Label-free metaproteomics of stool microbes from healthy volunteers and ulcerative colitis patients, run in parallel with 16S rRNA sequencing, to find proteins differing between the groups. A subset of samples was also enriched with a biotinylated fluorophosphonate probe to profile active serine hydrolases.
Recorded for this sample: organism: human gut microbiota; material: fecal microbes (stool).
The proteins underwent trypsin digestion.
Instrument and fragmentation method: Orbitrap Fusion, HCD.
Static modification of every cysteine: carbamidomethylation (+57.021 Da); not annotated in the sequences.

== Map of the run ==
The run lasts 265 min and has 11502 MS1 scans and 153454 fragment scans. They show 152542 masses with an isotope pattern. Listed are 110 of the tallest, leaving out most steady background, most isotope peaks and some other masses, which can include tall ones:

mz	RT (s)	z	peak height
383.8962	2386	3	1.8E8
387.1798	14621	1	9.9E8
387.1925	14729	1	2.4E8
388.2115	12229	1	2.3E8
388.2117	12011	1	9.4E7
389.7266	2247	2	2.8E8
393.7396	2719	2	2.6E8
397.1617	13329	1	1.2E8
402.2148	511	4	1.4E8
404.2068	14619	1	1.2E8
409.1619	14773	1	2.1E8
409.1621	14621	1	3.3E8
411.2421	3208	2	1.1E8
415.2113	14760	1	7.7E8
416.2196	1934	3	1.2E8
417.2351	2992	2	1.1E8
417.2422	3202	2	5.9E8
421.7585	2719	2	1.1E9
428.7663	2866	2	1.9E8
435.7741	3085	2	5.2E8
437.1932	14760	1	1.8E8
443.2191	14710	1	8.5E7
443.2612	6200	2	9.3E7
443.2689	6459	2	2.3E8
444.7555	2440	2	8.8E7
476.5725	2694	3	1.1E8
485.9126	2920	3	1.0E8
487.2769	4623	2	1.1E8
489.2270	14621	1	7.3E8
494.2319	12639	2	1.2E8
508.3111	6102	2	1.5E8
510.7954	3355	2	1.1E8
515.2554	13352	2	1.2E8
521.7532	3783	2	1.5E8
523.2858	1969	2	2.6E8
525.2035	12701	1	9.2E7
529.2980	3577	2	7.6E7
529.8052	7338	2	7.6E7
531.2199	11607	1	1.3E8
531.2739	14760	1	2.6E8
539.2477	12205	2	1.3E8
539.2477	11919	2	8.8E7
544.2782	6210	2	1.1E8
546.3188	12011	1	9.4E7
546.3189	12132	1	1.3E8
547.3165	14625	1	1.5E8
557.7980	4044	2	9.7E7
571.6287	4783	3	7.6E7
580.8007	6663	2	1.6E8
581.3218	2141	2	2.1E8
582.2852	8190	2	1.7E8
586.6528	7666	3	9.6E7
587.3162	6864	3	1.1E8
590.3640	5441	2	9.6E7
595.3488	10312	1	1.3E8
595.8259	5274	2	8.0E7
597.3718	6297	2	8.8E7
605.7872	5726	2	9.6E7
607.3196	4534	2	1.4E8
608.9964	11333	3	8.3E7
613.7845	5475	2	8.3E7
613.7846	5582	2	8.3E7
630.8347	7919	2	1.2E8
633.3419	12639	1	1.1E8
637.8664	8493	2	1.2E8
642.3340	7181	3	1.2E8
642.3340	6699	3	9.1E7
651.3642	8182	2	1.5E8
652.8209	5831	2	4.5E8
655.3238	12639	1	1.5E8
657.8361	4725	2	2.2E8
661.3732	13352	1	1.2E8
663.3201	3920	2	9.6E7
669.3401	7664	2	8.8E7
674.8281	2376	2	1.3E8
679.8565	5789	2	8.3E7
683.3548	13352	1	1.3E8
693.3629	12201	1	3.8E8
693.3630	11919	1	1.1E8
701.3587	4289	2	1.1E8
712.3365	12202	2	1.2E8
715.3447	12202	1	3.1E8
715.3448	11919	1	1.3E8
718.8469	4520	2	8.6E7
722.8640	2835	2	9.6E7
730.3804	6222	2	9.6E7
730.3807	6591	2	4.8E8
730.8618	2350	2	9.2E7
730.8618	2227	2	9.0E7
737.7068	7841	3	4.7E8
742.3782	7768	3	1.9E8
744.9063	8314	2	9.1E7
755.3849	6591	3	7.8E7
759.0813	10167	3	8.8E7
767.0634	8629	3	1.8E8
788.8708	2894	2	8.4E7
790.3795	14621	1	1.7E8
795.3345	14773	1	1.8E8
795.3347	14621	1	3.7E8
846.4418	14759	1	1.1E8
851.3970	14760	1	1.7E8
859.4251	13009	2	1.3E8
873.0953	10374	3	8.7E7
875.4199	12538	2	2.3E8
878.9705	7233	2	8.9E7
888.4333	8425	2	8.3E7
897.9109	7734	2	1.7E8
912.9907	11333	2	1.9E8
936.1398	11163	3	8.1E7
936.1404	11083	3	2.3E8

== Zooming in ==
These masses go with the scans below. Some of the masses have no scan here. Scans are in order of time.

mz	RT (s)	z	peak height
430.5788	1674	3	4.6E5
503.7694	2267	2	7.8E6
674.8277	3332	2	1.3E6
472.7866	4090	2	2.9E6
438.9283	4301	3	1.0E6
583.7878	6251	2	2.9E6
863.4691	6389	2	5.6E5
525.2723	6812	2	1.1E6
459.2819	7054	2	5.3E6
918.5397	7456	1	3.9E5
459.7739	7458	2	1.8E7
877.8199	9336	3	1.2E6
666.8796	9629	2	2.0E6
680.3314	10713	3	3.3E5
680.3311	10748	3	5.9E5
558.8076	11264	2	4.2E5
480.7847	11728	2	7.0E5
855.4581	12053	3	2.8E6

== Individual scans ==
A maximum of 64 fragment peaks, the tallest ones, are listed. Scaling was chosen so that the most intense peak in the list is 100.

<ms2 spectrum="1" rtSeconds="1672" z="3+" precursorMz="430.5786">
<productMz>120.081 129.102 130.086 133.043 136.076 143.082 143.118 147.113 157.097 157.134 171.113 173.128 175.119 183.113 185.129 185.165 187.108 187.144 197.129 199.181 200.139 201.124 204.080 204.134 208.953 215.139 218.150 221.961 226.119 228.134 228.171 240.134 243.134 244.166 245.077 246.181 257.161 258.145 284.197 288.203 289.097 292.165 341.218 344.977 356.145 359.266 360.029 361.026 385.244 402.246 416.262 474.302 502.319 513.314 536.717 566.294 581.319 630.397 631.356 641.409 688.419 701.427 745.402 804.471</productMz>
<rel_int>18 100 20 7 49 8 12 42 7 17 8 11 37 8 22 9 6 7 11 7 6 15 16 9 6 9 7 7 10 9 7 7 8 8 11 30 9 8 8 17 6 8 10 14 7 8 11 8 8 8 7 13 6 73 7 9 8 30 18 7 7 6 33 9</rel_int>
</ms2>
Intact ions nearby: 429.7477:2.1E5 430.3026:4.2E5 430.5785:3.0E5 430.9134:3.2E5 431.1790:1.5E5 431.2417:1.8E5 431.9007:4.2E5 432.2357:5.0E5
First choice: KEDIYKPQLR (confident, 99%)
Fragment matches:
* 136.076 = immonium Y
* 175.119 = y1
* 240.134 = b2-H2O
* 257.161 = y4++
* 258.145 = b2
* 288.203 = y2
* 356.145 = b3-NH3
* 416.262 = y3
* 513.314 = y4
* 581.319 = y9++
* 641.409 = y5
* 804.471 = y6

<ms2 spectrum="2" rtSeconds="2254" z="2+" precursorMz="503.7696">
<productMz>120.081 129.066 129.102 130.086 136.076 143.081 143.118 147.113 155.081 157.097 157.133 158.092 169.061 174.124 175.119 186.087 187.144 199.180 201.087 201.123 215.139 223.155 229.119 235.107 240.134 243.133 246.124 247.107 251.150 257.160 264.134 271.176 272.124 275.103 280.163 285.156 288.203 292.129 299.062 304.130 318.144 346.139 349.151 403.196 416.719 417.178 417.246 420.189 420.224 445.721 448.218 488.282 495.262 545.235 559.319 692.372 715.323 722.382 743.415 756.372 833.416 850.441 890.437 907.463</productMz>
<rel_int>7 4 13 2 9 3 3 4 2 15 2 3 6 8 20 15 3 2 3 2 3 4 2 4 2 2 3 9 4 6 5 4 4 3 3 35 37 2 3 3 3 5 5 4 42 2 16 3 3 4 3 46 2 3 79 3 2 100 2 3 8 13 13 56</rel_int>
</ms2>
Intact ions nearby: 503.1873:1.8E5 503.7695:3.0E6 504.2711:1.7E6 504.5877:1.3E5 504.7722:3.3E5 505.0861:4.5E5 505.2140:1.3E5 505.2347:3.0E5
First choice: VGQYAAEIR (confident, 99%)
Fragment matches:
* 129.102 = a2
* 136.076 = immonium Y
* 143.081 = AA internal
* 157.097 = b2
* 158.092 = y1-NH3
* 175.119 = y1
* 186.087 = GQ internal
* 201.087 = AE internal
* 215.139 = EI-CO internal
* 235.107 = YA internal
* 243.133 = EI internal
* 257.160 = a3
* 264.134 = QY-CO internal
* 271.176 = y2-NH3
* 272.124 = AAE internal
* 280.163 = y5++
* 285.156 = b3
* 288.203 = y2
* 292.129 = QY internal
* 349.151 = GQY internal
* 416.719 = y7-H2O++
* 417.246 = y3
* 420.189 = GQYA internal
* 420.224 = a4
* 445.721 = y8-NH3++
* 448.218 = b4
* 488.282 = y4
* 559.319 = y5
* 722.382 = y6
* 833.416 = y7-NH3
* 850.441 = y7
* 890.437 = y8-NH3
* 907.463 = y8

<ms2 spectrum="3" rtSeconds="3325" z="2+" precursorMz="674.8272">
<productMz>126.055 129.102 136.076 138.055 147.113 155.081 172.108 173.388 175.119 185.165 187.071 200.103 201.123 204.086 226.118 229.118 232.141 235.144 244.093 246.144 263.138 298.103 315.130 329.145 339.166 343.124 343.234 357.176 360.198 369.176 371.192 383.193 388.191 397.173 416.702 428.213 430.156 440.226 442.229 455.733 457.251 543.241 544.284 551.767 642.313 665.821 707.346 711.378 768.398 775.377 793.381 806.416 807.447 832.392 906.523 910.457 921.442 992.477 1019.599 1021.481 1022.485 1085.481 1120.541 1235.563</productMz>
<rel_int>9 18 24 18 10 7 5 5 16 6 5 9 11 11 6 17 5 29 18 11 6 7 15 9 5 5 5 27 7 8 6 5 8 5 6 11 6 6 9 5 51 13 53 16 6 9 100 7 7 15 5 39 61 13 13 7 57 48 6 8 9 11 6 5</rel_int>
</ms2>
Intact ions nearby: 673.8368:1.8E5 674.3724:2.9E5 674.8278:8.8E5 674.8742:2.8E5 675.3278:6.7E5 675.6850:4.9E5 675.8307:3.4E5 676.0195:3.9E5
First choice: LDQADVYSPGAGR (confident, 99%)
Fragment matches:
* 136.076 = immonium Y
* 155.081 = PG internal
* 172.108 = QA-CO internal
* 175.119 = y1
* 187.071 = AD internal
* 200.103 = QA internal
* 201.123 = a2
* 226.118 = PGA internal
* 229.118 = b2
* 232.141 = y2
* 235.144 = VY-CO internal
* 244.093 = DQ internal
* 263.138 = VY internal
* 315.130 = DQA internal
* 339.166 = b3-H2O
* 357.176 = b3
* 360.198 = y4
* 428.213 = b4
* 430.156 = DQAD internal
* 440.226 = y5-NH3
* 457.251 = y5
* 543.241 = b5
* 544.284 = y6
* 551.767 = y11-H2O++
* 642.313 = b6
* 665.821 = p-H2O++
* 707.346 = y7
* 806.416 = y8
* 921.442 = y9
* 992.477 = y10
* 1120.541 = y11
* 1235.563 = y12

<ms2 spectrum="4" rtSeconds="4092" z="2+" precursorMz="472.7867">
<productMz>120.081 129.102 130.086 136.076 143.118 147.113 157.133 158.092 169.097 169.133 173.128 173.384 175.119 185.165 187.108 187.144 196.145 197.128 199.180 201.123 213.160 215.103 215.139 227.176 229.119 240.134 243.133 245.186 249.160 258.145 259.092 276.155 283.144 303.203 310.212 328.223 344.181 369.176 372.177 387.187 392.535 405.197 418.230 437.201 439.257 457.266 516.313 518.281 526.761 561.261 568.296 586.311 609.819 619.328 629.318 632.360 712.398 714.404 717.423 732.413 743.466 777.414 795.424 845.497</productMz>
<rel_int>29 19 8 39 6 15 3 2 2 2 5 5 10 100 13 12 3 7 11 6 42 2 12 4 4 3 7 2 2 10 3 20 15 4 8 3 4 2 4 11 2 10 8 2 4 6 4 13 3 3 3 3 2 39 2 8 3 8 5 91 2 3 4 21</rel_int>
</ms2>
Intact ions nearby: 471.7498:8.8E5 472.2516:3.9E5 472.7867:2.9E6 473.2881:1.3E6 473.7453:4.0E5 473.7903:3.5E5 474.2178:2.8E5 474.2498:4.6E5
First choice: VLLTLEEK (confident, 98%)
Fragment matches:
* 129.102 = y1-H2O
* 130.086 = y1-NH3
* 147.113 = y1
* 185.165 = a2
* 187.144 = LT-CO internal
* 197.128 = LT-H2O internal
* 199.180 = LL-CO internal
* 213.160 = b2
* 215.139 = LT internal
* 227.176 = LL internal
* 243.133 = LE internal
* 258.145 = y2-H2O
* 259.092 = EE internal
* 276.155 = y2
* 310.212 = LLT-H2O internal
* 328.223 = LLT internal
* 344.181 = TLE internal
* 372.177 = LEE internal
* 387.187 = y3-H2O
* 405.197 = y3
* 457.266 = LTLE internal
* 518.281 = y4
* 619.328 = y5
* 714.404 = y6-H2O
* 732.413 = y6
* 845.497 = y7

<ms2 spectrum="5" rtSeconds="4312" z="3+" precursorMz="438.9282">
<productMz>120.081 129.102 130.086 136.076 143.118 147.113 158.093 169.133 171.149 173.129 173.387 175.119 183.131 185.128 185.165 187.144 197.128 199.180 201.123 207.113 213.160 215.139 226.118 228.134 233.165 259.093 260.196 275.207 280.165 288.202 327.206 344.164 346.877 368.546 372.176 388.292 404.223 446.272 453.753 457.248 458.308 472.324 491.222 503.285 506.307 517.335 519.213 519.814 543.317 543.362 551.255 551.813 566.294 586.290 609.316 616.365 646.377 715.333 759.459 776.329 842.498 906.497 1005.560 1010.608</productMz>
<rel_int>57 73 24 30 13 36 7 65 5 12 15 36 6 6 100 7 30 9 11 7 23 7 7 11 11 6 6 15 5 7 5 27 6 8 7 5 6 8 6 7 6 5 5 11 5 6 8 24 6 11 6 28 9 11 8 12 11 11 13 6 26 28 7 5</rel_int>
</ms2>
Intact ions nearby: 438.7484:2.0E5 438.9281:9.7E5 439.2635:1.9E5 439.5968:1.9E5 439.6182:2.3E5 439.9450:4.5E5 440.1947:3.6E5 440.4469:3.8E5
First choice: VLPVM[Oxidation]IEEIKK (confident, 99%)
Fragment matches:
* 129.102 = y1-H2O
* 130.086 = y1-NH3
* 147.113 = y1
* 185.165 = a2
* 213.160 = b2
* 275.207 = y2
* 344.164 = PVM[Oxidation] internal
* 372.176 = IEE internal
* 388.292 = y3
* 453.753 = y7++
* 457.248 = LPVM[Oxidation] internal
* 503.285 = y8++
* 517.335 = y4
* 519.213 = M[Oxidation]IEE internal
* 519.814 = y9-CH4SO++
* 551.813 = y9++
* 586.290 = PVM[Oxidation]IE internal
* 646.377 = y5
* 715.333 = PVM[Oxidation]IEE internal
* 759.459 = y6
* 842.498 = y7-CH4SO
* 906.497 = y7
* 1005.560 = y8

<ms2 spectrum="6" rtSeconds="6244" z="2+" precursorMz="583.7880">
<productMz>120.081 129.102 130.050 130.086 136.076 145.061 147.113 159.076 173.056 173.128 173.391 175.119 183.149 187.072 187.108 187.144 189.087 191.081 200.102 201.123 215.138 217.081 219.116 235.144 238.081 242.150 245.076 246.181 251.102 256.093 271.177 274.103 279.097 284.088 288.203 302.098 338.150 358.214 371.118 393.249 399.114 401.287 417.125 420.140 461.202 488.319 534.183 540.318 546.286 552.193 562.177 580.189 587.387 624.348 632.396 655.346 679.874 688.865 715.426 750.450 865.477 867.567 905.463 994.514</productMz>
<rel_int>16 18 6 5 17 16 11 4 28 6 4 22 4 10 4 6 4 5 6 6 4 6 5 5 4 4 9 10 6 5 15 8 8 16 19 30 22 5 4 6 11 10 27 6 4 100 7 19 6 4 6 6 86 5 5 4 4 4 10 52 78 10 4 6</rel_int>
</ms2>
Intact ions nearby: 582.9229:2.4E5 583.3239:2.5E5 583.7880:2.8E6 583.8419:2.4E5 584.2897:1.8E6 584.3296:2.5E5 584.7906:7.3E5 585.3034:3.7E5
First choice: DGEDYVSIIR (confident, 99%)
Fragment matches:
* 136.076 = immonium Y
* 145.061 = a2
* 159.076 = GE-CO internal
* 173.056 = b2
* 173.128 = SI-CO internal
* 175.119 = y1
* 187.072 = GE internal
* 187.108 = VS internal
* 201.123 = SI internal
* 217.081 = ED-CO internal
* 245.076 = ED internal
* 251.102 = DY-CO internal
* 271.177 = y2-NH3
* 274.103 = a3
* 279.097 = DY internal
* 284.088 = b3-H2O
* 288.203 = y2
* 302.098 = b3
* 399.114 = b4-H2O
* 401.287 = y3
* 417.125 = b4
* 488.319 = y4
* 552.193 = a5
* 562.177 = b5-H2O
* 580.189 = b5
* 587.387 = y5
* 750.450 = y6
* 865.477 = y7
* 994.514 = y8

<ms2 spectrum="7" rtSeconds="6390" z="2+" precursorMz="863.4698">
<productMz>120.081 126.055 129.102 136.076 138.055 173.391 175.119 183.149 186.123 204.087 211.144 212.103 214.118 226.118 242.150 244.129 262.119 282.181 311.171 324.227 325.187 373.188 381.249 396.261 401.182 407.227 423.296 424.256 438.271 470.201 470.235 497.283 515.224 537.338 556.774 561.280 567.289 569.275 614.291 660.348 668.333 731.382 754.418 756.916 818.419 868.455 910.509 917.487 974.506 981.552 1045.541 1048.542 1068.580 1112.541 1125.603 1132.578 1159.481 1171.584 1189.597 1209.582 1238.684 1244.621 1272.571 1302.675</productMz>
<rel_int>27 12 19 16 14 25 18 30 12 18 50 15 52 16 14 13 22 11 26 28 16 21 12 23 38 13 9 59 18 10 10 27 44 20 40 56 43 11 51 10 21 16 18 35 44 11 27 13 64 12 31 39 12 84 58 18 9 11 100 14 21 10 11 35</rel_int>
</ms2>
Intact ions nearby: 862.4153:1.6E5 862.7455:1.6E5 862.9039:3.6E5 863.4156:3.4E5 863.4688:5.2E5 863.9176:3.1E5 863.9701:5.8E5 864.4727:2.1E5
First choice: VNPLIGSAGVSAVPM[Oxidation]AAR (confident, 99%)
Fragment matches:
* 175.119 = y1
* 186.123 = a2
* 214.118 = b2
* 226.118 = GVS-H2O internal
* 244.129 = GVS internal
* 311.171 = b3
* 324.227 = PLI internal
* 325.187 = NPL internal
* 381.249 = PLIG internal
* 396.261 = a4
* 407.227 = b4-NH3
* 424.256 = b4
* 438.271 = NPLI internal
* 497.283 = y5-CH4SO
* 537.338 = b5
* 561.280 = y5
* 660.348 = y6
* 731.382 = y7
* 754.418 = y8-CH4SO
* 756.916 = y16++
* 818.419 = y8
* 910.509 = y10-CH4SO
* 917.487 = y9
* 974.506 = y10
* 981.552 = y11-CH4SO
* 1045.541 = y11
* 1068.580 = y12-CH4SO
* 1125.603 = y13-CH4SO
* 1132.578 = y12
* 1171.584 = y13-H2O
* 1189.597 = y13
* 1238.684 = y14-CH4SO
* 1302.675 = y14

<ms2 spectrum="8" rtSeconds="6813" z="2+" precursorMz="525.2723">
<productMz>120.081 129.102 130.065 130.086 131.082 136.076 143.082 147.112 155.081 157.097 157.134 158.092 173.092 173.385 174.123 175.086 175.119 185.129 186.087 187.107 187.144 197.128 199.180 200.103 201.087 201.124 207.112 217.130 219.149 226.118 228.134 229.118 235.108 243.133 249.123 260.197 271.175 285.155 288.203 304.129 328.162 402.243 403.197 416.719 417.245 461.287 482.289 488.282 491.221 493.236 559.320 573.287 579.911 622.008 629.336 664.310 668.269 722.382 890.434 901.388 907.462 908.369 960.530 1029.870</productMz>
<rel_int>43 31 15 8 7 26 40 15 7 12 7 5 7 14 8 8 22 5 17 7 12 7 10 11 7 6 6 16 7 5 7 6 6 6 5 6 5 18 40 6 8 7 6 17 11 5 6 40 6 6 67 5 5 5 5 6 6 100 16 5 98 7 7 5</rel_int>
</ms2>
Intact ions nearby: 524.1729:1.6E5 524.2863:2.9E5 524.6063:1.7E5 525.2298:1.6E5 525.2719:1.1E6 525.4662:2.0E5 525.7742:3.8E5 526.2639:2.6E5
Compared with scan 2, the neutral mass is about 43.01 Da heavier. Recurring here: scan 2's y1, y2, y3, y4, y5, y6 and y8. Shifted by that mass: that scan's b2 to 200.103, b3 to 328.162, b4 to 491.221.
First choice: [Carbamyl]-VGQYAAEIR (probable, 90%)
Fragment matches:
* 136.076 = immonium Y
* 143.082 = b1
* 158.092 = y1-NH3
* 173.092 = AE-CO internal
* 175.119 = y1
* 186.087 = GQ internal
* 200.103 = b2
* 201.087 = AE internal
* 207.112 = YA-CO internal
* 235.108 = YA internal
* 243.133 = EI internal
* 271.175 = y2-NH3
* 288.203 = y2
* 328.162 = b3
* 416.719 = y7-H2O++
* 417.245 = y3
* 488.282 = y4
* 491.221 = b4
* 559.320 = y5
* 722.382 = y6
* 890.434 = y8-NH3
* 907.462 = y8

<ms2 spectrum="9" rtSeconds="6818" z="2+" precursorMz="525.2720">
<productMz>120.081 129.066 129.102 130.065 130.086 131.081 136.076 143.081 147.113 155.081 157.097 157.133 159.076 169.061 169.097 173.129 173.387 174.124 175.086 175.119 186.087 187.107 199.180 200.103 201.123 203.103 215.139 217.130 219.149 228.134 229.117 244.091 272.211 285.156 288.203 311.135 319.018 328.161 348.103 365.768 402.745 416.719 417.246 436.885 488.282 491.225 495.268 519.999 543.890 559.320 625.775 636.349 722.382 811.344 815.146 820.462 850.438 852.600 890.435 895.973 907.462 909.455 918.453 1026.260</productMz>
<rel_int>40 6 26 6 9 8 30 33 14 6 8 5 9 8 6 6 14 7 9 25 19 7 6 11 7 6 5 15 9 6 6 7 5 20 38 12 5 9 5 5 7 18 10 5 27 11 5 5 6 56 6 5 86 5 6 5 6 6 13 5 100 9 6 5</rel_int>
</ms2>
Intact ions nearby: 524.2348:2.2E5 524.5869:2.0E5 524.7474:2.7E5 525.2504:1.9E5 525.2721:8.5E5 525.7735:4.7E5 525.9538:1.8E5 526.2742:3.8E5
The same precursor as scan 8 and at about the same time. The peaks in common include scan 8's b4, y1, y2, y3, y4, y5, y6 and y8.
First choice: [Carbamyl]-VGQYAAEIR (probable, 85%) / something else (unlikely, 15%)
Fragment matches:
* 136.076 = immonium Y
* 143.081 = b1
* 175.119 = y1
* 186.087 = GQ internal
* 200.103 = b2
* 288.203 = y2
* 311.135 = b3-NH3
* 328.161 = b3
* 416.719 = y7-H2O++
* 417.246 = y3
* 488.282 = y4
* 491.225 = b4
* 559.320 = y5
* 722.382 = y6
* 850.438 = y7
* 890.435 = y8-NH3
* 907.462 = y8

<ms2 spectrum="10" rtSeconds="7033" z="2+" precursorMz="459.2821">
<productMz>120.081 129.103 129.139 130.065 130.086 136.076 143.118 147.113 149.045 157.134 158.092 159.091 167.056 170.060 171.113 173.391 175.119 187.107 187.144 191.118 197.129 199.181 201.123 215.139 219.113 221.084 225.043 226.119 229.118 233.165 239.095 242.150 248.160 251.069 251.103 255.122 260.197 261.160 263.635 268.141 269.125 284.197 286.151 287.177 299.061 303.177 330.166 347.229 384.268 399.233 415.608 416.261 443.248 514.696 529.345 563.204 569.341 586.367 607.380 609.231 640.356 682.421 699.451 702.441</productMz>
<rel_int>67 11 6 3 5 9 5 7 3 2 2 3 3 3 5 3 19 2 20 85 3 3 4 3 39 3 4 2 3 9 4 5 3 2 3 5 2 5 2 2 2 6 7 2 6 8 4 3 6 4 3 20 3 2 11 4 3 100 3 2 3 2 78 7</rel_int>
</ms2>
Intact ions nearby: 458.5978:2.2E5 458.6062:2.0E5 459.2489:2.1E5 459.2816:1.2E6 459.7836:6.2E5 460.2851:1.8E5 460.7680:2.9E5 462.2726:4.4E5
First choice: AFLGLLQR (confident, 99%)
Fragment matches:
* 120.081 = immonium F
* 143.118 = LG-CO internal
* 158.092 = y1-NH3
* 171.113 = LG internal
* 175.119 = y1
* 191.118 = a2
* 219.113 = b2
* 233.165 = FL-CO internal
* 242.150 = LQ internal
* 261.160 = FL internal
* 284.197 = LGL internal
* 286.151 = y2-NH3
* 303.177 = y2
* 399.233 = y3-NH3
* 416.261 = y3
* 529.345 = y4
* 569.341 = y5-NH3
* 586.367 = y5
* 682.421 = y6-NH3
* 699.451 = y6

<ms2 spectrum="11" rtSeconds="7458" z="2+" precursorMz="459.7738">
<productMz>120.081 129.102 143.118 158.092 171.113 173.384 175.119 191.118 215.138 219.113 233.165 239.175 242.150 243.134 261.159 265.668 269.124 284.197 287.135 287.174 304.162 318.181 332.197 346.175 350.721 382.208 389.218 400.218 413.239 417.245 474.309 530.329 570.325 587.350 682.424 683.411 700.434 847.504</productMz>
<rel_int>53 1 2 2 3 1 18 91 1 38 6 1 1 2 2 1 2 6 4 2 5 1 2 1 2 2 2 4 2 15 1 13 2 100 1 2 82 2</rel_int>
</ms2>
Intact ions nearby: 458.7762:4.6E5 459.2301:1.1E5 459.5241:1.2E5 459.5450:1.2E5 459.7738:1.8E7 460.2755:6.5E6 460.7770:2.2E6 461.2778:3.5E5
Against scan 10, this peptide measures about 0.98 Da heavier. The peaks in common include scan 10's b2 and y1. Moved by the same mass: scan 10's y2 to 304.162, y3 to 417.245, y4 to 530.329, y5 to 587.350, y6 to 700.434.
First choice: AFLGLLQ[Deamidated]R (confident, 99%)
Fragment matches:
* 120.081 = immonium F
* 143.118 = LG-CO internal
* 158.092 = y1-NH3
* 171.113 = LG internal
* 175.119 = y1
* 191.118 = a2
* 215.138 = LQ[Deamidated]-CO internal
* 219.113 = b2
* 233.165 = FL-CO internal
* 243.134 = LQ[Deamidated] internal
* 261.159 = FL internal
* 265.668 = y4++
* 284.197 = LGL internal
* 287.135 = y2-NH3
* 304.162 = y2
* 318.181 = FLG internal
* 332.197 = b3
* 350.721 = y6++
* 389.218 = b4
* 400.218 = y3-NH3
* 413.239 = GLLQ[Deamidated] internal
* 417.245 = y3
* 530.329 = y4
* 570.325 = y5-NH3
* 587.350 = y5
* 683.411 = y6-NH3
* 700.434 = y6
* 847.504 = y7

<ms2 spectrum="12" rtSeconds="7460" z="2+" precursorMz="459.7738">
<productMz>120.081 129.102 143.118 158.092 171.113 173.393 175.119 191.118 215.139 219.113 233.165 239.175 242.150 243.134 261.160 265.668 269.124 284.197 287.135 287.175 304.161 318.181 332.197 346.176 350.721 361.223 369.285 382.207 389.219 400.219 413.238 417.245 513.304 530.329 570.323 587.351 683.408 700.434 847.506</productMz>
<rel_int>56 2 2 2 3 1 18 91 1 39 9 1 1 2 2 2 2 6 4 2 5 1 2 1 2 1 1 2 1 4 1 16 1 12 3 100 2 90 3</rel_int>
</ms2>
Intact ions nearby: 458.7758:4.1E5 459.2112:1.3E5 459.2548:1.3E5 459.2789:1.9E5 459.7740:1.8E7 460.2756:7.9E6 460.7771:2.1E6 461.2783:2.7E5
Same precursor as scan 11 and at about the same time. The peaks in common include that scan's y2, y3, y4, y4++, y5, y6, y6++ and y7.
First choice: AFLGLLQ[Deamidated]R (confident, 99%)
Fragment matches:
* 120.081 = immonium F
* 143.118 = LG-CO internal
* 158.092 = y1-NH3
* 171.113 = LG internal
* 175.119 = y1
* 191.118 = a2
* 215.139 = LQ[Deamidated]-CO internal
* 219.113 = b2
* 233.165 = FL-CO internal
* 243.134 = LQ[Deamidated] internal
* 261.160 = FL internal
* 265.668 = y4++
* 284.197 = LGL internal
* 287.135 = y2-NH3
* 304.161 = y2
* 318.181 = FLG internal
* 332.197 = b3
* 350.721 = y6++
* 361.223 = a4
* 389.219 = b4
* 400.219 = y3-NH3
* 413.238 = GLLQ[Deamidated] internal
* 417.245 = y3
* 513.304 = y4-NH3
* 530.329 = y4
* 570.323 = y5-NH3
* 587.351 = y5
* 683.408 = y6-NH3
* 700.434 = y6
* 847.506 = y7

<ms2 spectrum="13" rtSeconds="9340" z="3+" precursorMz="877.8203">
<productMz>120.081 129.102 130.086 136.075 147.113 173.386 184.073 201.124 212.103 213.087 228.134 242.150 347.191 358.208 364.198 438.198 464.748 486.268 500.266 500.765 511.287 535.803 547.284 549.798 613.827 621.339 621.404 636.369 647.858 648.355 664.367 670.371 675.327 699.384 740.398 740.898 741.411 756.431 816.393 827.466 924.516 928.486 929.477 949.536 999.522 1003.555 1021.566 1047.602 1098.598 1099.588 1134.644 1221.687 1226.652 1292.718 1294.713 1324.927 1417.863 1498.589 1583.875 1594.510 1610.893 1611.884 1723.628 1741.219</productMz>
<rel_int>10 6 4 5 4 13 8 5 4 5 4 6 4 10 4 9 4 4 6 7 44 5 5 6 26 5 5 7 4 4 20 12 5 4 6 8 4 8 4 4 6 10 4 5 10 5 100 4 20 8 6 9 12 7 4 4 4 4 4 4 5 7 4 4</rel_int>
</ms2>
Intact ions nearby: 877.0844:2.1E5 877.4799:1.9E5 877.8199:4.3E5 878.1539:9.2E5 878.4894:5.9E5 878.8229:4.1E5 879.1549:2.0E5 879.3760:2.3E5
First choice: LSRSAQLGDAVQLASLPPAGDILPNK (confident, 99%)
Fragment matches:
* 129.102 = y1-H2O
* 130.086 = y1-NH3
* 147.113 = y1
* 201.124 = b2
* 212.103 = PN internal
* 228.134 = VQ internal
* 242.150 = QL internal
* 358.208 = y3
* 438.198 = PPAGD internal
* 464.748 = b9++
* 500.266 = b10++
* 500.765 = b10++ isotope
* 511.287 = y10++
* 549.798 = b11++
* 613.827 = b12++
* 670.371 = b13++
* 740.398 = b15-H2O++
* 740.898 = b15-NH3++
* 756.431 = b7
* 827.466 = y8
* 924.516 = y9
* 928.486 = b9
* 999.522 = b10
* 1003.555 = y10-H2O
* 1021.566 = y10
* 1098.598 = b11
* 1134.644 = y11
* 1221.687 = y12
* 1226.652 = b12
* 1292.718 = y13
* 1610.893 = b16
* 1611.884 = b16 isotope

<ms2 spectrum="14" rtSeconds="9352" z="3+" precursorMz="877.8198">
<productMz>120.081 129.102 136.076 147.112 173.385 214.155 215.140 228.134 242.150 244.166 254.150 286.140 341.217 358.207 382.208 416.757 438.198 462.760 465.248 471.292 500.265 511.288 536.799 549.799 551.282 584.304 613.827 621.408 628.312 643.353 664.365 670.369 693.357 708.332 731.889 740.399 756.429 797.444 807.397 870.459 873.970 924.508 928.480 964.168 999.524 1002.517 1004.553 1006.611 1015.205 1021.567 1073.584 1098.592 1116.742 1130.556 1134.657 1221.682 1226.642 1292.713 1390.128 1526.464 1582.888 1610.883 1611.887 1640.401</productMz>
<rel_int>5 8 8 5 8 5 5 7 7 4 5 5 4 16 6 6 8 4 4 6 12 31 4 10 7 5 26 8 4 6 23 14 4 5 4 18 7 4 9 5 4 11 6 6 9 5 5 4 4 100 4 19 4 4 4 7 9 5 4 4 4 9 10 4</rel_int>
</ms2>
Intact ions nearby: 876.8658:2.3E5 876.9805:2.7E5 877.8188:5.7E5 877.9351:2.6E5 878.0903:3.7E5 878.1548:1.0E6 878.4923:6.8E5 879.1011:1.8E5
The same precursor as scan 13 and at about the same time. Shared peaks include scan 13's y1, y3, y9, y10, y10++, y11, y12 and y13.
First choice: LSRSAQLGDAVQLASLPPAGDILPNK (confident, 99%)
Fragment matches:
* 129.102 = y1-H2O
* 147.112 = y1
* 214.155 = QL-CO internal
* 228.134 = VQ internal
* 242.150 = QL internal
* 286.140 = LGD internal
* 341.217 = VQL internal
* 358.207 = y3
* 438.198 = PPAGD internal
* 462.760 = y9++
* 471.292 = y4
* 500.265 = b10++
* 511.288 = y10++
* 549.799 = b11++
* 551.282 = PPAGDI internal
* 613.827 = b12++
* 643.353 = b6
* 670.369 = b13++
* 740.399 = b15-H2O++
* 756.429 = b7
* 924.508 = y9
* 928.480 = b9
* 999.524 = b10
* 1004.553 = y10-NH3
* 1021.567 = y10
* 1098.592 = b11
* 1134.657 = y11
* 1221.682 = y12
* 1226.642 = b12
* 1292.713 = y13
* 1582.888 = a16
* 1610.883 = b16
* 1611.887 = b16 isotope

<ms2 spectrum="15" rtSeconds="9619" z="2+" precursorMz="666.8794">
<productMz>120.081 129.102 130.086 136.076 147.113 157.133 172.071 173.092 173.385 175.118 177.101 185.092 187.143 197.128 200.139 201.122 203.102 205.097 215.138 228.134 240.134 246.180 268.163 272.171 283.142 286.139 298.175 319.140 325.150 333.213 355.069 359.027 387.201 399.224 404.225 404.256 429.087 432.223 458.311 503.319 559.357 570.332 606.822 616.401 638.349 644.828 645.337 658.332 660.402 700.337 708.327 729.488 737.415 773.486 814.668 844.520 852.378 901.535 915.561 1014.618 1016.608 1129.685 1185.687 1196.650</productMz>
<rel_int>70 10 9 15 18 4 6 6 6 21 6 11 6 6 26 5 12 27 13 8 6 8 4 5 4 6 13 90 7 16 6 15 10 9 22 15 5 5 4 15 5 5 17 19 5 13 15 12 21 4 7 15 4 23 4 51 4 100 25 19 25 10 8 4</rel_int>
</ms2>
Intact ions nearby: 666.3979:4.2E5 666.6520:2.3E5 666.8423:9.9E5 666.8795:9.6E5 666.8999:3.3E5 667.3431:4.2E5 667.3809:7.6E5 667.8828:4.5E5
First choice: none found

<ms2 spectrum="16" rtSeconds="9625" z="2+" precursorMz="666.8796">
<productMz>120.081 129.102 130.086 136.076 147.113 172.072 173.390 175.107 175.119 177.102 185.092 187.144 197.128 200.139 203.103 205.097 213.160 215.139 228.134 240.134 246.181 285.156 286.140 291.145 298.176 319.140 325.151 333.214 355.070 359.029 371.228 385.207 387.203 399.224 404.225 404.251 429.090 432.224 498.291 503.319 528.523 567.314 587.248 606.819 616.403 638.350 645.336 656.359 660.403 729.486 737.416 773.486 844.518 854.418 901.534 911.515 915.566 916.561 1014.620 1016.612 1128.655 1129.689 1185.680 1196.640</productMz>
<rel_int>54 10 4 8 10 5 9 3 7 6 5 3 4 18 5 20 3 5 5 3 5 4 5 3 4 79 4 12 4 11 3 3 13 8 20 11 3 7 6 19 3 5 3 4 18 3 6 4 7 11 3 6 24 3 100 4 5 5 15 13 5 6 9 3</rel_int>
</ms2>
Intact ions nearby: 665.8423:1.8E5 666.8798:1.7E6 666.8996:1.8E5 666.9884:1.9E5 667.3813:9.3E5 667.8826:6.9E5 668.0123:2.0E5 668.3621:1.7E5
First choice: no confident match

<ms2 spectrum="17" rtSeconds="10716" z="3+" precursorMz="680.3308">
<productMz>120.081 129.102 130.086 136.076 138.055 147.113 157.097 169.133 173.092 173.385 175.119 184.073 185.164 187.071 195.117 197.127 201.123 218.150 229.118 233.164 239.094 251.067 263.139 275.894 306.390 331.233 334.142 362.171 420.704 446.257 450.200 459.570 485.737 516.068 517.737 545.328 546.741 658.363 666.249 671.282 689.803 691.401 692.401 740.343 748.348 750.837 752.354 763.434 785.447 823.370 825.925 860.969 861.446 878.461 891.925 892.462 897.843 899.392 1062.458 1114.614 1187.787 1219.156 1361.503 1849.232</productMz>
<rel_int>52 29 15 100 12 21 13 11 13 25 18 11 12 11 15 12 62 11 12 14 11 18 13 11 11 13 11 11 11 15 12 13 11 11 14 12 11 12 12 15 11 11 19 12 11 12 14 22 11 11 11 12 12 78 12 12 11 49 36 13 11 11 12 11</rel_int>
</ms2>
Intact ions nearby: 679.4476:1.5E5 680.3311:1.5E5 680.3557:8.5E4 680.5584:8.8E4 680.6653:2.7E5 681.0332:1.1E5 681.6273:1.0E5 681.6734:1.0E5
First choice: DLGVHTEM[Oxidation]YVDAFVDIAK (confident, 99%)
Fragment matches:
* 120.081 = immonium F
* 129.102 = y1-H2O
* 130.086 = y1-NH3
* 136.076 = immonium Y
* 147.113 = y1
* 157.097 = GV internal
* 187.071 = DA internal
* 201.123 = a2
* 218.150 = y2
* 229.118 = b2
* 263.139 = YV internal
* 331.233 = y3
* 334.142 = DAF internal
* 362.171 = FVD internal
* 446.257 = y4
* 450.200 = b8++
* 545.328 = y5
* 692.401 = y6
* 752.354 = b7
* 763.434 = y7
* 878.461 = y8
* 899.392 = b8
* 1062.458 = b9

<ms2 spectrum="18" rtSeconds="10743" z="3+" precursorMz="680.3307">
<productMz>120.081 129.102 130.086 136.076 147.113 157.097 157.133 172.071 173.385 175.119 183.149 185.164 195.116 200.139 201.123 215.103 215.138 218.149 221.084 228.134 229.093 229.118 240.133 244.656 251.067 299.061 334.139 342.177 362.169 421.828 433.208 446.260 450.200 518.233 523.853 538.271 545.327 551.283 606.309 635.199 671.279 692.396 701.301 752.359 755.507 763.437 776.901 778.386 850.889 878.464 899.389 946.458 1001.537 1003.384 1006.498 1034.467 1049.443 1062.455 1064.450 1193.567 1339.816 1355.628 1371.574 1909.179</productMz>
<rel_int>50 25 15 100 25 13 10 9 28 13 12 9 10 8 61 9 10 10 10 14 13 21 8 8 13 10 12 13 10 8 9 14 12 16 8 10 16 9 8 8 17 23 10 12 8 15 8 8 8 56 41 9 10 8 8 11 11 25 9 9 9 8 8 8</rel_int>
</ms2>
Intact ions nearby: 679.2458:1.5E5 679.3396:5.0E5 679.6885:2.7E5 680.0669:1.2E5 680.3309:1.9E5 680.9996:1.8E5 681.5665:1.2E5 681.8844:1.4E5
The same precursor as scan 17 and at about the same time. The peaks in common include that scan's b9, y1, y2, y4, y5, y6, y7 and y8.
First choice: DLGVHTEM[Oxidation]YVDAFVDIAK (confident, 99%)
Fragment matches:
* 120.081 = immonium F
* 129.102 = y1-H2O
* 130.086 = y1-NH3
* 136.076 = immonium Y
* 147.113 = y1
* 157.097 = GV internal
* 200.139 = y2-H2O
* 201.123 = a2
* 215.103 = VD internal
* 218.149 = y2
* 229.118 = b2
* 334.139 = DAF internal
* 362.169 = FVD internal
* 433.208 = VDAF internal
* 446.260 = y4
* 450.200 = b8++
* 545.327 = y5
* 692.396 = y6
* 752.359 = b7
* 763.437 = y7
* 878.464 = y8
* 899.389 = b8
* 1034.467 = a9
* 1062.455 = b9

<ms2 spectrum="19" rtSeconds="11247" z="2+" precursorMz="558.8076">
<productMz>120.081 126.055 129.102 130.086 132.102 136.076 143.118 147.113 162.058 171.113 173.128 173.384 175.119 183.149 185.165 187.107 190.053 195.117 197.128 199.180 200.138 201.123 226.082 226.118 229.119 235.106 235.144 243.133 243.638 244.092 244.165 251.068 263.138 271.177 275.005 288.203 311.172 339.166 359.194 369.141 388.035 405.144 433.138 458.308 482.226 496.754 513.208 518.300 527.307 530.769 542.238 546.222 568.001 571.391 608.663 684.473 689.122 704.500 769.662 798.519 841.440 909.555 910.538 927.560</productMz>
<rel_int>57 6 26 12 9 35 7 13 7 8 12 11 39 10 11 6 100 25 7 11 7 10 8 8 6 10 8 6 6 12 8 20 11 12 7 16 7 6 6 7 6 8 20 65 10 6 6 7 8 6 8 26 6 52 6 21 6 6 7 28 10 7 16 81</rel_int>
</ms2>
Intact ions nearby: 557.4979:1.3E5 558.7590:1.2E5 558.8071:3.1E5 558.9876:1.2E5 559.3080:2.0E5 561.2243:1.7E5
First choice: [Acetyl]-M[Oxidation]ENLLGLLR (confident, 99%)
Fragment matches:
* 143.118 = LG-CO internal
* 162.058 = a1
* 171.113 = LG internal
* 175.119 = y1
* 190.053 = b1
* 226.082 = EN-H2O internal
* 244.092 = EN internal
* 271.177 = y2-NH3
* 288.203 = y2
* 369.141 = b3-CH4SO
* 405.144 = a3
* 433.138 = b3
* 458.308 = y4
* 482.226 = b4-CH4SO
* 546.222 = b4
* 571.391 = y5
* 684.473 = y6
* 798.519 = y7
* 909.555 = y8-H2O
* 910.538 = y8-NH3
* 927.560 = y8

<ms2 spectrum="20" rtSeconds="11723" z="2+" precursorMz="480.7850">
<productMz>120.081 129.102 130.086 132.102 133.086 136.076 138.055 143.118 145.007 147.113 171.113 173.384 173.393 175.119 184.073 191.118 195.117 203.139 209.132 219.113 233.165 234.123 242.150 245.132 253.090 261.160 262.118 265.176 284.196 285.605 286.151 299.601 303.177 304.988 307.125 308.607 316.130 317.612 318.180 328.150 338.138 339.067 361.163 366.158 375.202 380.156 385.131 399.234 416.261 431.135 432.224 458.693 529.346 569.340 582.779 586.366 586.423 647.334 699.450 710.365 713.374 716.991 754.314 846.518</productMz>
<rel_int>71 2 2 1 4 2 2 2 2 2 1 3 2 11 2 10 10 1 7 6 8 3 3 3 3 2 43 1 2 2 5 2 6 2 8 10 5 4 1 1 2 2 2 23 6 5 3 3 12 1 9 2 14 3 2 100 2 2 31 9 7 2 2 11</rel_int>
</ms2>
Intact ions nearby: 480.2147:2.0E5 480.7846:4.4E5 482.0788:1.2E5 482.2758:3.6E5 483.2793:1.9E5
Against scan 10, the neutral mass is about 43.01 Da heavier. The peaks in common include that scan's y1, y2, y3, y4, y5 and y6. Shifted by that mass: scan 10's b2 to 262.118.
First choice: [Carbamyl]-AFLGLLQR (probable, 90%)
Fragment matches:
* 120.081 = immonium F
* 143.118 = LG-CO internal
* 171.113 = LG internal
* 175.119 = y1
* 233.165 = FL-CO internal
* 234.123 = a2
* 242.150 = LQ internal
* 261.160 = FL internal
* 262.118 = b2
* 265.176 = y4++
* 284.196 = LGL internal
* 286.151 = y2-NH3
* 303.177 = y2
* 318.180 = FLG internal
* 375.202 = b3
* 399.234 = y3-NH3
* 416.261 = y3
* 432.224 = b4
* 529.346 = y4
* 569.340 = y5-NH3
* 586.366 = y5
* 699.450 = y6
* 846.518 = y7

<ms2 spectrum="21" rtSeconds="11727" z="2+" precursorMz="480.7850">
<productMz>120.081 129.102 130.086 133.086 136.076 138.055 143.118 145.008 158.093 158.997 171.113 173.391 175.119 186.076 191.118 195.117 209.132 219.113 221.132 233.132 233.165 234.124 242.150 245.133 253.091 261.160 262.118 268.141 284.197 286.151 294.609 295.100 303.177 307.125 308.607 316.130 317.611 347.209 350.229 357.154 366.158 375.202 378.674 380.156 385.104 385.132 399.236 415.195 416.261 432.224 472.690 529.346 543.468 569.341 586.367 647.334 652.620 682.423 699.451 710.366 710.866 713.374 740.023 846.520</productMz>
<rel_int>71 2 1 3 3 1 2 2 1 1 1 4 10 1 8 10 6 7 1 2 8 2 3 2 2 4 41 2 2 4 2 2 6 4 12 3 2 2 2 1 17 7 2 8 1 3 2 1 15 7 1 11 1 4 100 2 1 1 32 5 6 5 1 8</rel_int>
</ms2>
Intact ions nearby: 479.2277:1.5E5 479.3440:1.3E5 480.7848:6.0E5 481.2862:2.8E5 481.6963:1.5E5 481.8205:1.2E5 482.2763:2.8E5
The same precursor as scan 20 and at about the same time. The peaks in common include that scan's b4, y1, y2, y3, y4, y5, y6 and y7.
First choice: [Carbamyl]-AFLGLLQR (probable, 85%) / something else (unlikely, 15%)
Fragment matches:
* 120.081 = immonium F
* 143.118 = LG-CO internal
* 158.093 = y1-NH3
* 171.113 = LG internal
* 175.119 = y1
* 233.165 = FL-CO internal
* 234.124 = a2
* 242.150 = LQ internal
* 261.160 = FL internal
* 262.118 = b2
* 284.197 = LGL internal
* 286.151 = y2-NH3
* 303.177 = y2
* 347.209 = a3
* 350.229 = y6++
* 375.202 = b3
* 399.236 = y3-NH3
* 416.261 = y3
* 432.224 = b4
* 529.346 = y4
* 569.341 = y5-NH3
* 586.367 = y5
* 682.423 = y6-NH3
* 699.451 = y6
* 846.520 = y7

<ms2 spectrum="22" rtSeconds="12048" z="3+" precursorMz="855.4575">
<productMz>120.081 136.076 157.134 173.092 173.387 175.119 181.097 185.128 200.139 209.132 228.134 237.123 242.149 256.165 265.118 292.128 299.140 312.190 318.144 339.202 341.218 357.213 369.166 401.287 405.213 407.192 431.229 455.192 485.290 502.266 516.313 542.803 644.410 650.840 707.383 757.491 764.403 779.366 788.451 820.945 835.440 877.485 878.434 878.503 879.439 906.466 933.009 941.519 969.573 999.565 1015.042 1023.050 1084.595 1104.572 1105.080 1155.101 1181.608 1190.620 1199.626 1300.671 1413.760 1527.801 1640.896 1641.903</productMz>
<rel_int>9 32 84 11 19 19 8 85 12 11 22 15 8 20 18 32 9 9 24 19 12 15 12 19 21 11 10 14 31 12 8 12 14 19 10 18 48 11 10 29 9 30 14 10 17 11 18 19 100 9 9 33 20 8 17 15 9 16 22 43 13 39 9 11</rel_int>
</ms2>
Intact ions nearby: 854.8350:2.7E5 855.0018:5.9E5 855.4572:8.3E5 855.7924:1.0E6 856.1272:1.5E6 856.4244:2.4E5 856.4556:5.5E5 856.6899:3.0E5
First choice: ALATYYQLINLTDDPDLKDILR (confident, 99%)
Fragment matches:
* 136.076 = immonium Y
* 157.134 = a2
* 173.092 = AT internal
* 175.119 = y1
* 185.128 = b2
* 200.139 = IN-CO internal
* 228.134 = IN internal
* 237.123 = TY-CO internal
* 242.149 = QL internal
* 256.165 = b3
* 265.118 = TY internal
* 292.128 = YQ internal
* 339.202 = b4-H2O
* 341.218 = LIN internal
* 357.213 = b4
* 401.287 = y3
* 405.213 = YQL internal
* 455.192 = YYQ internal
* 485.290 = y8++
* 502.266 = b5-H2O
* 516.313 = y4
* 542.803 = y9++
* 644.410 = y5
* 650.840 = y11++
* 707.383 = y12++
* 757.491 = y6
* 764.403 = y13++
* 820.945 = y14++
* 877.485 = y15++
* 906.466 = b8-H2O
* 933.009 = y16-NH3++
* 941.519 = y16++
* 969.573 = y8
* 1023.050 = y17++
* 1084.595 = y9
* 1104.572 = y18++
* 1105.080 = y18++ isotope
* 1155.101 = y19++
* 1181.608 = y10-H2O
* 1190.620 = y20++
* 1199.626 = y10
* 1300.671 = y11
* 1413.760 = y12
* 1527.801 = y13
* 1640.896 = y14
* 1641.903 = y14 isotope

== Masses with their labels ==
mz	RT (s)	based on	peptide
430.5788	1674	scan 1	KEDIYKPQLR
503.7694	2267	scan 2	VGQYAAEIR
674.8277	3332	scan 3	LDQADVYSPGAGR
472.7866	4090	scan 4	VLLTLEEK
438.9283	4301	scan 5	VLPVM[Oxidation]IEEIKK
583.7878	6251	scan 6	DGEDYVSIIR
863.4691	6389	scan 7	VNPLIGSAGVSAVPM[Oxidation]AAR
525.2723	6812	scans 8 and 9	[Carbamyl]-VGQYAAEIR
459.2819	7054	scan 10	AFLGLLQR
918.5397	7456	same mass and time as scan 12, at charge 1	AFLGLLQ[Deamidated]R
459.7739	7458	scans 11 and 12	AFLGLLQ[Deamidated]R
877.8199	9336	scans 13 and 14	LSRSAQLGDAVQLASLPPAGDILPNK
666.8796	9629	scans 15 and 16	no label
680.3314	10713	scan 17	DLGVHTEM[Oxidation]YVDAFVDIAK
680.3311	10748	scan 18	DLGVHTEM[Oxidation]YVDAFVDIAK
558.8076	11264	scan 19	[Acetyl]-M[Oxidation]ENLLGLLR
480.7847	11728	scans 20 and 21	[Carbamyl]-AFLGLLQR
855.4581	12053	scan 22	ALATYYQLINLTDDPDLKDILR